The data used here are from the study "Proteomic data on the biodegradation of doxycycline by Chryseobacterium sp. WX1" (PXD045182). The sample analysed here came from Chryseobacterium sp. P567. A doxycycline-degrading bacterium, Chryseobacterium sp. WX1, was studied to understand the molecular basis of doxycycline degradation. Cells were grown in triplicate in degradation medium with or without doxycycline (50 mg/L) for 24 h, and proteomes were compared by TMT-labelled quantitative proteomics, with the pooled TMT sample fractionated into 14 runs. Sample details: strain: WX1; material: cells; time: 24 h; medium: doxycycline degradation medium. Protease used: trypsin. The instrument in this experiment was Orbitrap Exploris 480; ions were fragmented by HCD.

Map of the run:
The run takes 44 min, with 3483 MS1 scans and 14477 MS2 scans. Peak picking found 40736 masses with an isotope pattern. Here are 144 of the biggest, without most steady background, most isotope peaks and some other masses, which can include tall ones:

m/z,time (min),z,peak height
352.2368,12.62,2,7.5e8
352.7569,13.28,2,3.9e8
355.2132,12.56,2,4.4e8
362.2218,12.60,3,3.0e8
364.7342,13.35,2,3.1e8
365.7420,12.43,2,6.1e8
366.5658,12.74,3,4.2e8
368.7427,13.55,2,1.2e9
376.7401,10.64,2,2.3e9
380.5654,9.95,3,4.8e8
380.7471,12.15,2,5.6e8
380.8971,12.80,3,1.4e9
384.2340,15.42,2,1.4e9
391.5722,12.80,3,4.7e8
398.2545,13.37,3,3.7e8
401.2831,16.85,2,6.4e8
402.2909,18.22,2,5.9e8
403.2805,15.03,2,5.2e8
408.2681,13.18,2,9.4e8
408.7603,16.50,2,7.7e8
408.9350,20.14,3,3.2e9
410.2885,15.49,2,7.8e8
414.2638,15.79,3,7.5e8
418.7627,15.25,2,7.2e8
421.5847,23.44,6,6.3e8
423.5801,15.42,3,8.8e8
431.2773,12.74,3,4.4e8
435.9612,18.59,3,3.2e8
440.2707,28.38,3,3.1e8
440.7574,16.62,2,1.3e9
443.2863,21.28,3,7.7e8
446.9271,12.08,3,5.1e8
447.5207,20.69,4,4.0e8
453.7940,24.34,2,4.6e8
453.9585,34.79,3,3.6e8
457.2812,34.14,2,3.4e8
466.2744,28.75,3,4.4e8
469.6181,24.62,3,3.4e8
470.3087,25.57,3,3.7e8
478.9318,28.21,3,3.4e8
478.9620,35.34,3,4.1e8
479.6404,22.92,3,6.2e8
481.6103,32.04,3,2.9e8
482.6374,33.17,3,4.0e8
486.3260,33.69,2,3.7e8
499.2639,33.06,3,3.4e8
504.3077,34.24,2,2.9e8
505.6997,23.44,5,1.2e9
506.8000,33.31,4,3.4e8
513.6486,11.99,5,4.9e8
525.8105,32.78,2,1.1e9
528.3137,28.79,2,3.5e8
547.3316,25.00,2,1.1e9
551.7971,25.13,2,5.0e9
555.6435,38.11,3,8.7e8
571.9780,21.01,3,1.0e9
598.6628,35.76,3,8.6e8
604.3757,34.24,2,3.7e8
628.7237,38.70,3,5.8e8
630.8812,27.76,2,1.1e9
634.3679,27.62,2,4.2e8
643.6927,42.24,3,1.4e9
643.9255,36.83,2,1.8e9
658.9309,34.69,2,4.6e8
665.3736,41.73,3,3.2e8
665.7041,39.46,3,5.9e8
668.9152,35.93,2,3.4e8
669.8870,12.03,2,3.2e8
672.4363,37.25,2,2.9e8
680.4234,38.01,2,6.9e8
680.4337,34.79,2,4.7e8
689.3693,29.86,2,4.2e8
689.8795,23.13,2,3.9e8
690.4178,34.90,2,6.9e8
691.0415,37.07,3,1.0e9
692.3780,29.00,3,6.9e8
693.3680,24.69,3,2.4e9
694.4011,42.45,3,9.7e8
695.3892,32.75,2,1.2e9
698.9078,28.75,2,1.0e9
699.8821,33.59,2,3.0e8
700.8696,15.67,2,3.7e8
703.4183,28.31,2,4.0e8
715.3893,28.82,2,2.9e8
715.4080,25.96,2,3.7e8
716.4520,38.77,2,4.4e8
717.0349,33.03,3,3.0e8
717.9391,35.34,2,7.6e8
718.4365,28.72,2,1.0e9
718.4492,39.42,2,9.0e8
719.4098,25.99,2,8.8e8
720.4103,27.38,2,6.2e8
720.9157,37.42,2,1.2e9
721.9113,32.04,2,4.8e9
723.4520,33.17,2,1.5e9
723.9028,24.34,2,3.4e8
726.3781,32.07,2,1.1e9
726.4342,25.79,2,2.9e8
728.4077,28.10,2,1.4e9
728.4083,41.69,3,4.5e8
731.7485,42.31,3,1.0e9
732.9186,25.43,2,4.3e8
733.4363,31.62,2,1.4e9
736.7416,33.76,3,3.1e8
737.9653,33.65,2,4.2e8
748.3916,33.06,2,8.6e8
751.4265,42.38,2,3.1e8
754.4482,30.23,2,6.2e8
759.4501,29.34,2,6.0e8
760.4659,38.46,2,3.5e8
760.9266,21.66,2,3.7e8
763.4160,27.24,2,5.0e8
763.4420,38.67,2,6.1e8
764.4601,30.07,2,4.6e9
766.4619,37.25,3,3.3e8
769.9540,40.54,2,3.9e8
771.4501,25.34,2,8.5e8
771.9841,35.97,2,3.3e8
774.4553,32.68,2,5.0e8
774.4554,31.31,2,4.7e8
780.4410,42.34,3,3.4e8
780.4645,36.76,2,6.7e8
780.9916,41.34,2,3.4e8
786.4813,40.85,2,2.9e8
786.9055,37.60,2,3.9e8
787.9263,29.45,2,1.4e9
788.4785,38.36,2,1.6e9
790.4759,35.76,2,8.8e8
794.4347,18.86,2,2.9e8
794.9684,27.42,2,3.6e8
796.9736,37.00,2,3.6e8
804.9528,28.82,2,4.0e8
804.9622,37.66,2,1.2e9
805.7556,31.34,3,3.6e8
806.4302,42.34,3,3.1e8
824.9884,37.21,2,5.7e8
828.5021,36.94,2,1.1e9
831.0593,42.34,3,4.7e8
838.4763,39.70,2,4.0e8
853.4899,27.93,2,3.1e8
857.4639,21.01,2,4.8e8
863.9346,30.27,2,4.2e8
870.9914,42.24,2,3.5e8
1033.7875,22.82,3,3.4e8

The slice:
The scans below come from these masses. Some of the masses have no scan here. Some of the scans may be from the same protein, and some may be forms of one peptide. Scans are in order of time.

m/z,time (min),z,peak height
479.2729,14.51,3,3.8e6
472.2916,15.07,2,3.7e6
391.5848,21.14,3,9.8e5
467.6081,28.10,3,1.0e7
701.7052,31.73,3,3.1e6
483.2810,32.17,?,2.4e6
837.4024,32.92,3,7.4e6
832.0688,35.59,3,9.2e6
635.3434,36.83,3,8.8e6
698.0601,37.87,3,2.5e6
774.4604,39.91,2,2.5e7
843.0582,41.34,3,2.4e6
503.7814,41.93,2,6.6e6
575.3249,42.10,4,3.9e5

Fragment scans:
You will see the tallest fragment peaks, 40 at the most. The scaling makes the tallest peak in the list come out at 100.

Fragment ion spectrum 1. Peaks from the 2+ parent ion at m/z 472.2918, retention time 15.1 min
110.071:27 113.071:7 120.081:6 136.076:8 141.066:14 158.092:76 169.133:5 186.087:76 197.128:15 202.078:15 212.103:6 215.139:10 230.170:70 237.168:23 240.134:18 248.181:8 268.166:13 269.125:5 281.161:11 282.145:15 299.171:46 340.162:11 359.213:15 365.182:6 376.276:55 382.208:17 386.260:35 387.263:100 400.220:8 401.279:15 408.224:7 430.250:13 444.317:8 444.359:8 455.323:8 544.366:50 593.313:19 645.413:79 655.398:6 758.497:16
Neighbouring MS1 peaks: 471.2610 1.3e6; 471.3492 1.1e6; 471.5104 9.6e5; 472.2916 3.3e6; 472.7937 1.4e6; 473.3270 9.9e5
Marked peaks:
ion	m/z
y1	376.276
y3	544.366
y4	645.413
y5	758.497
b2	186.087
b3	299.171
b4	400.220
b3-H2O	281.161
b3-NH3	282.145
b4-H2O	382.208
a2	158.092
internal LT-H2O	197.128
internal LT	215.139
whole tag	230.170
Proposed peptides:
1. NALTAPK[+229.1629], 90%
Source protein: TonB-dependent receptor (EU348_15540, A0A411DU58, Chryseobacterium indologenes)

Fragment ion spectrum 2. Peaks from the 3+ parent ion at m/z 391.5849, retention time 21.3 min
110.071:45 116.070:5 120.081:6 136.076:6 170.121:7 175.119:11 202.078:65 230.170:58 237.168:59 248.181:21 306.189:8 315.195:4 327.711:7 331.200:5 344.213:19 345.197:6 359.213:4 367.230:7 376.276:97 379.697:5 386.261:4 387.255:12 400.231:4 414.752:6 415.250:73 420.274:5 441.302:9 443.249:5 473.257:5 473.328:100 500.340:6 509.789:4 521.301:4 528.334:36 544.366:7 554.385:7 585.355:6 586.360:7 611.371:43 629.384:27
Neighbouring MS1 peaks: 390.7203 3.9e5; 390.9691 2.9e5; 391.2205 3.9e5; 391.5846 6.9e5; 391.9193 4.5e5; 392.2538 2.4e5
Against scan 1, the neutral mass is about 229.16 Da heavier. The peaks in common include that scan's y1 and y3. Moved by the same mass: that scan's b2 to 415.250, b3 to 528.334, b4 to 629.384.
Marked peaks:
ion	m/z
y1	376.276
y2	473.328
y2++	237.168
y3	544.366
b1	344.213
b2	415.250
b3	528.334
b4	629.384
b4-H2O	611.371
a2	387.255
a3	500.340
whole tag	230.170
Proposed peptides:
1. [+229.1629]-NALTAPK[+229.1629], 99%
Source protein: TonB-dependent receptor (EU348_15540, A0A411DU58, Chryseobacterium indologenes)

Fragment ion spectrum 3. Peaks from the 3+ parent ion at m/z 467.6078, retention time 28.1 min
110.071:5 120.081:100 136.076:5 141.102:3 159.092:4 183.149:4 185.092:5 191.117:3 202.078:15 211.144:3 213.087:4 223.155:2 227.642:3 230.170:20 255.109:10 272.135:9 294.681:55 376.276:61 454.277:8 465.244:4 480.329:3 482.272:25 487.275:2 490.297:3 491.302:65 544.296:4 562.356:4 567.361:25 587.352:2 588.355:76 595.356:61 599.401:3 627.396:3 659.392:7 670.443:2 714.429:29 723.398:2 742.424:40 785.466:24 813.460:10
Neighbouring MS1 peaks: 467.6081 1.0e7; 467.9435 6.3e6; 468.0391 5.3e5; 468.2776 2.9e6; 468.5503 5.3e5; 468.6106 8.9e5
Marked peaks:
ion	m/z
y1	376.276
y2	491.302
y3	588.355
y3++	294.681
y4	659.392
b2	272.135
b4	482.272
b5	595.356
b6	742.424
b7	813.460
b2-NH3	255.109
b4-NH3	465.244
a4	454.277
a5	567.361
a6	714.429
a7	785.466
internal PI-CO	183.149
internal PD-CO	185.092
internal PI	211.144
internal PD	213.087
internal RPII	480.329
F immonium	120.081
whole tag	230.170
Proposed peptides:
1. DRPIIFAPDK[+229.1629], 99%
Source protein: Quinolinate synthase (nadA, A0A3G5Z0E3, Chryseobacterium indologenes)

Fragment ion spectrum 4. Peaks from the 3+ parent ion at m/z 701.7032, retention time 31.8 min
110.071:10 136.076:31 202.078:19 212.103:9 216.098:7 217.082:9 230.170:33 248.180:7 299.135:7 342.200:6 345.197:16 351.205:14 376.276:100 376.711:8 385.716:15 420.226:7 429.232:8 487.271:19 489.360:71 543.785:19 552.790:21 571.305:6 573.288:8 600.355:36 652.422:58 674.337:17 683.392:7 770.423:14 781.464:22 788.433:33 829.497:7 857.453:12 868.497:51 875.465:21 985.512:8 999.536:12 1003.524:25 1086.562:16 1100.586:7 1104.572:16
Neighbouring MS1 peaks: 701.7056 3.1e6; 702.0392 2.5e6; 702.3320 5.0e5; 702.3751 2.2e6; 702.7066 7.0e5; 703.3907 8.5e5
Marked peaks:
ion	m/z
y1	376.276
y2	489.360
y3	652.422
y4	781.464
y5	868.497
y6	999.536
y7	1100.586
b2	487.271
b3	600.355
b5	788.433
b6	875.465
b7	1003.524
b8	1104.572
b4-H2O	683.392
b5-H2O	770.423
b6-H2O	857.453
b7-H2O	985.512
b8-H2O	1086.562
internal SQ	216.098
internal SE	217.082
Y immonium	136.076
whole tag	230.170
Proposed peptides:
1. [+229.1629]-EQLTSSQTMSEYIK[+229.1629], 99%
Source protein: 1-acyl-sn-glycerol-3-phosphate acyltransferase (EU348_03165, A0A411DIK5, Chryseobacterium indologenes)

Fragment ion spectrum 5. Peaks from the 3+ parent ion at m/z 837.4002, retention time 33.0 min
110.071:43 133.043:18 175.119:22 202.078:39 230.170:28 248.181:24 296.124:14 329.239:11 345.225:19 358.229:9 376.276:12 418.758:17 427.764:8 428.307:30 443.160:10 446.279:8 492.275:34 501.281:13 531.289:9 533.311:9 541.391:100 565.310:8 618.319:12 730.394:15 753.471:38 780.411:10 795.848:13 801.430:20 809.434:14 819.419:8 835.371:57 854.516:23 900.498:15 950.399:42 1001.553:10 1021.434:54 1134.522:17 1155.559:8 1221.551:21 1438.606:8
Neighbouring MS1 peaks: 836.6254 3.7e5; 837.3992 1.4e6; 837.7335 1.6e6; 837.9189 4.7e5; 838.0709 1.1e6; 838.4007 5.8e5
Marked peaks:
ion	m/z
y1	175.119
y3	345.225
y5	531.289
y6	618.319
y8	835.371
y9	950.399
y10	1021.434
y11	1134.522
y12	1221.551
y14	1438.606
b1	329.239
b2	428.307
b3	541.391
b5	753.471
b6	854.516
b7	1001.553
C(cam) immonium	133.043
whole tag	230.170
Proposed peptides:
1. [+229.1629]-VVLPDTM[+15.9949]AGC[+57.0215]SLADGC[+57.0215]SGEGLR, 99%
Source protein: Quinolinate synthase (nadA, A0A3G5Z0E3, Chryseobacterium indologenes)

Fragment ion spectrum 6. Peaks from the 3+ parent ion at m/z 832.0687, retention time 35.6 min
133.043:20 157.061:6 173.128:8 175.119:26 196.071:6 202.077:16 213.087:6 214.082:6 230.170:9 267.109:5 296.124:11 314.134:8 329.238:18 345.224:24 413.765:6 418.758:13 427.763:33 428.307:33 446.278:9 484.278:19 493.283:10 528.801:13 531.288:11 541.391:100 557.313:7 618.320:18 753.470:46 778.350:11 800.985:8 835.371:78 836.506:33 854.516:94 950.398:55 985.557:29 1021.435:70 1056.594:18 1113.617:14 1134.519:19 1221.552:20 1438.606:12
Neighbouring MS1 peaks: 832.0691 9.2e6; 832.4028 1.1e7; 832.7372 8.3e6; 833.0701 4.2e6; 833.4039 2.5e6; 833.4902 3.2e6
Against scan 5, this peptide measures about 15.99 Da lighter. Recurring here: scan 5's y5, y6, y8, y9, y10, y11, y12 and y14. Shifted by that mass: that scan's b7 to 985.557.
Marked peaks:
ion	m/z
y1	175.119
y3	345.224
y5	531.288
y6	618.320
y7	778.350
y8	835.371
y9	950.398
y10	1021.435
y11	1134.519
y12	1221.552
y14	1438.606
b1	329.238
b2	428.307
b3	541.391
b5	753.470
b6	854.516
b7	985.557
b8	1056.594
b9	1113.617
b6-H2O	836.506
internal PD	213.087
internal PDT-H2O	296.124
internal PDT	314.134
C(cam) immonium	133.043
whole tag	230.170
Proposed peptides:
1. [+229.1629]-VVLPDTMAGC[+57.0215]SLADGC[+57.0215]SGEGLR, 99%
Source protein: Quinolinate synthase (nadA, A0A3G5Z0E3, Chryseobacterium indologenes)

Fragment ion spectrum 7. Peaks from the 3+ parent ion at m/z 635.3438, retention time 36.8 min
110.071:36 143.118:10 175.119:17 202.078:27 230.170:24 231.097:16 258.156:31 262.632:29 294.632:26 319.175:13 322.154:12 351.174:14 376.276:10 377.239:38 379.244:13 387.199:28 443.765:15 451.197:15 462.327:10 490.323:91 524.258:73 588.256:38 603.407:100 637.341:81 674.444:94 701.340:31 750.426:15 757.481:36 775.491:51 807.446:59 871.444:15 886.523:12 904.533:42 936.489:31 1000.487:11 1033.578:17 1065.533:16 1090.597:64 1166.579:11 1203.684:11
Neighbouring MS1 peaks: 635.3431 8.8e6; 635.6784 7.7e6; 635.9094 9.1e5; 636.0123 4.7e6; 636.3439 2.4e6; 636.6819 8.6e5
Marked peaks:
ion	m/z
y1	175.119
y2	322.154
y3	451.197
y4	588.256
y4++	294.632
y5	701.340
y5++	351.174
y7	871.444
y8	1000.487
b1	377.239
b2	490.323
b3	603.407
b4	674.444
b5	775.491
b6	904.533
b7	1033.578
b8	1090.597
b9	1203.684
y2-CH4SO	258.156
y3-CH4SO	387.199
y4-CH4SO	524.258
y4-CH4SO++	262.632
y5-CH4SO	637.341
y5-CH4SO++	319.175
y6-CH4SO	750.426
y7-CH4SO	807.446
y8-CH4SO	936.489
y9-CH4SO	1065.533
y10-CH4SO	1166.579
b5-H2O	757.481
b6-H2O	886.523
a2	462.327
internal TE	231.097
H immonium	110.071
whole tag	230.170
Proposed peptides:
1. [+229.1629]-FIIATEEGILHEM[+15.9949]R, 99%
Source protein: Quinolinate synthase (nadA, A0A3G5Z0E3, Chryseobacterium indologenes)

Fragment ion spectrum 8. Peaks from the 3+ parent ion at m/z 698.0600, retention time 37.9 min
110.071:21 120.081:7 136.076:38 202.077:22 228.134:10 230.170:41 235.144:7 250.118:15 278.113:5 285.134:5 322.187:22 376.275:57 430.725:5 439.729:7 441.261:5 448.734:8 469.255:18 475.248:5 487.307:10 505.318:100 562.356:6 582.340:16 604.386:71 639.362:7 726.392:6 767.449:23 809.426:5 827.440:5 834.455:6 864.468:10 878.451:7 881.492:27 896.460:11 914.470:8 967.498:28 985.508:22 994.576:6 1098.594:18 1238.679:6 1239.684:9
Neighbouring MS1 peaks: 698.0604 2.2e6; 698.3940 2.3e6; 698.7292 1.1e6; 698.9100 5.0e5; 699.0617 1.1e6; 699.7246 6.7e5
Marked peaks:
ion	m/z
y1	376.275
y2	505.318
y3	604.386
y4	767.449
y5	881.492
y6	994.576
b3	322.187
b4	469.255
b5	582.340
b6	639.362
b7	726.392
b8	827.440
b9	914.470
b10	985.508
b11	1098.594
y2-H2O	487.307
y5-NH3	864.468
b8-H2O	809.426
b9-H2O	896.460
b9-H2O++	448.734
b10-H2O	967.498
a4	441.261
internal LN	228.134
internal NY-CO	250.118
internal NY	278.113
internal HF	285.134
H immonium	110.071
F immonium	120.081
Y immonium	136.076
whole tag	230.170
Proposed peptides:
1. LAHFIGSTSALLNYVEK[+229.1629], 99%
Source protein: Quinolinate synthase (nadA, A0A3G5Z0E3, Chryseobacterium indologenes)

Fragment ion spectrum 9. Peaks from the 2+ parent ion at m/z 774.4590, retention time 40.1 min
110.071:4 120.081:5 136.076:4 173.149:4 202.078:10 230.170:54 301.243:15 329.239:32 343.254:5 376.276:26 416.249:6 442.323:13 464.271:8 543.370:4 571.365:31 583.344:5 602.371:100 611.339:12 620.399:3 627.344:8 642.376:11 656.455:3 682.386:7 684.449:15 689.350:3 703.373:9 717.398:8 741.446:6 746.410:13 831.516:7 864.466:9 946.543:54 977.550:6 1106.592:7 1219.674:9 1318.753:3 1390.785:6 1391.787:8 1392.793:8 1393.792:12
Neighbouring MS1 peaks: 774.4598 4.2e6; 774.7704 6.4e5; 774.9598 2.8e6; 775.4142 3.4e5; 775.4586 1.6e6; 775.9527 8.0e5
Marked peaks:
ion	m/z
y1	376.276
y3	602.371
y4	717.398
y5	864.466
y6	977.550
y7	1106.592
y8	1219.674
b1	329.239
b2	442.323
b3	571.365
b4	684.449
b5	831.516
b6	946.543
a1	301.243
a3	543.370
a4	656.455
F immonium	120.081
whole tag	230.170
Proposed peptides:
1. [+229.1629]-VIEIFDPEK[+229.1629], 99%
Source protein: Activator of HSP90 ATPase (EU348_09775, A0A411DM70, Chryseobacterium indologenes)

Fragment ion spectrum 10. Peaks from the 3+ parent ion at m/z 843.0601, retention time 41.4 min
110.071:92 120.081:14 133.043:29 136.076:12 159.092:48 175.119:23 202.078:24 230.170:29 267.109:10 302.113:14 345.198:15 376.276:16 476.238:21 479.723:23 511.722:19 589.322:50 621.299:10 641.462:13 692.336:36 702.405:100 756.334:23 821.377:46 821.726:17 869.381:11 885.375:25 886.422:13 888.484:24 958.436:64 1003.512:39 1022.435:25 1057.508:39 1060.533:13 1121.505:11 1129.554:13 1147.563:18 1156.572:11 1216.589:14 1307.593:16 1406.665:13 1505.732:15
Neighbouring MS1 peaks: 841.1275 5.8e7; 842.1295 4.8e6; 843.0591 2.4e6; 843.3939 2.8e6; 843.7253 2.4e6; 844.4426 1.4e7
Marked peaks:
ion	m/z
y1	175.119
y6	756.334
y7	885.375
y8	1022.435
y8++	511.722
y9	1121.505
b1	345.198
b2	476.238
b3	589.322
b4	702.405
b5	888.484
b6	1003.512
b7	1060.533
b8	1147.563
b9	1307.593
b10	1406.665
b11	1505.732
b13++	886.422
y5-CH4SO	621.299
y6-CH4SO	692.336
y7-CH4SO	821.377
y8-CH4SO	958.436
y8-CH4SO++	479.723
y9-CH4SO	1057.508
y10-CH4SO	1156.572
b8-H2O	1129.554
p-CH4SO+++	821.726
internal HE	267.109
internal WD	302.113
H immonium	110.071
F immonium	120.081
C(cam) immonium	133.043
W immonium	159.092
whole tag	230.170
Proposed peptides:
1. [+229.1629]-DMILWDGSC[+57.0215]VVHEAFSM[+15.9949]ER, 99%
Source protein: Quinolinate synthase (nadA, A0A3G5Z0E3, Chryseobacterium indologenes)

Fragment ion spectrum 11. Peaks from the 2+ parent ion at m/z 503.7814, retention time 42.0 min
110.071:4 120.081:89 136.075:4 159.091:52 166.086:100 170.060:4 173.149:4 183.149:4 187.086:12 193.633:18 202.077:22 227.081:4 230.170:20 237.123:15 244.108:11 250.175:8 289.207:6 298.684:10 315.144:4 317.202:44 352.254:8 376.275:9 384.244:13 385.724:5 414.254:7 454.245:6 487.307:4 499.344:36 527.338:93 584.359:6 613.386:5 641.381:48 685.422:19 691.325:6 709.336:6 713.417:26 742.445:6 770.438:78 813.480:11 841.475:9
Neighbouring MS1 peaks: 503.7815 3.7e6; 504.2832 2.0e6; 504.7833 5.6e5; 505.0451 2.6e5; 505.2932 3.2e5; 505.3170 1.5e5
Marked peaks:
ion	m/z
y1	166.086
y2	237.123
b1	317.202
b2	414.254
b3	527.338
b4	713.417
b5	770.438
b6	841.475
a1	289.207
a3	499.344
a4	685.422
a5	742.445
a6	813.480
internal WG	244.108
internal WGA	315.144
internal PIWG	454.245
F immonium	120.081
W immonium	159.091
whole tag	230.170
Proposed peptides:
1. [+229.1629]-SPIWGAF, 98%
Source protein: TonB-dependent receptor (EU348_15540, A0A411DU58, Chryseobacterium indologenes)

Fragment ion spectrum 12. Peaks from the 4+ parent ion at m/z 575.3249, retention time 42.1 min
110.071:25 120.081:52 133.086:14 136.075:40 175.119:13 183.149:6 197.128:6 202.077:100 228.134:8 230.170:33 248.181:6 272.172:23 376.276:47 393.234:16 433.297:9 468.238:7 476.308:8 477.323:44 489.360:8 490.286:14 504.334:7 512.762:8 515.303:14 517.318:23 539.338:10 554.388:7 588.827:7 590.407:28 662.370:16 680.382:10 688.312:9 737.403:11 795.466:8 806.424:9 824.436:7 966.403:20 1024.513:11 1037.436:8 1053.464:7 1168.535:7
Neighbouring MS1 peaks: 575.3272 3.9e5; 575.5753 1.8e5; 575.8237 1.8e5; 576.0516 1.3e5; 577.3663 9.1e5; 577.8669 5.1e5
Marked peaks:
ion	m/z
y1	376.276
y2	477.323
y3	590.407
b3	517.318
b4	680.382
b5	737.403
b6	824.436
b8	1024.513
b4-H2O	662.370
b6-H2O	806.424
Y immonium	136.075
whole tag	230.170
Proposed peptides:
1. [+229.1629]-SSIYGSEAMGGVINIITK[+229.1629], 90%
Source protein: TonB-dependent receptor (EU348_15540, A0A411DU58, Chryseobacterium indologenes)

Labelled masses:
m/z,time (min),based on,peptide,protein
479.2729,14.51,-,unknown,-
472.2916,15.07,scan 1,NALTAPK[+229.1629],TonB-dependent receptor (A0A411DU58)
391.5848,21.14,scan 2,[+229.1629]-NALTAPK[+229.1629],TonB-dependent receptor (A0A411DU58)
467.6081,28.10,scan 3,DRPIIFAPDK[+229.1629],nadA
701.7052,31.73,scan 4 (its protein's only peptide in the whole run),[+229.1629]-EQLTSSQTMSEYIK[+229.1629],1-acyl-sn-glycerol-3-phosphate acyltransferase (A0A411DIK5) (rests on one peptide)
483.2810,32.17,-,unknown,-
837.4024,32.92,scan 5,[+229.1629]-VVLPDTM[+15.9949]AGC[+57.0215]SLADGC[+57.0215]SGEGLR,nadA
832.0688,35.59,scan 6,[+229.1629]-VVLPDTMAGC[+57.0215]SLADGC[+57.0215]SGEGLR,nadA
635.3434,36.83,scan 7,[+229.1629]-FIIATEEGILHEM[+15.9949]R,nadA
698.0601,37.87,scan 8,LAHFIGSTSALLNYVEK[+229.1629],nadA
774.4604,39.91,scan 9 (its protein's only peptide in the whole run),[+229.1629]-VIEIFDPEK[+229.1629],Activator of HSP90 ATPase (A0A411DM70) (rests on one peptide)
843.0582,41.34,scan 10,[+229.1629]-DMILWDGSC[+57.0215]VVHEAFSM[+15.9949]ER,nadA
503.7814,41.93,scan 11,[+229.1629]-SPIWGAF,TonB-dependent receptor (A0A411DU58)
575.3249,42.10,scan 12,[+229.1629]-SSIYGSEAMGGVINIITK[+229.1629],TonB-dependent receptor (A0A411DU58)

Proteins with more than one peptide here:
- Scans 1, 2, 11 and 12: 3 peptides of TonB-dependent receptor (EU348_15540, A0A411DU58, Chryseobacterium indologenes). These scans cover residues 148-172 and 371-377 of its 682 residues.
- Scans 3, 5, 6, 7, 8 and 10: 5 peptides of Quinolinate synthase (nadA, A0A3G5Z0E3, Chryseobacterium indologenes). These scans cover residues 103-124, 168-177, 190-208, 234-250 and 256-269 of its 339 residues.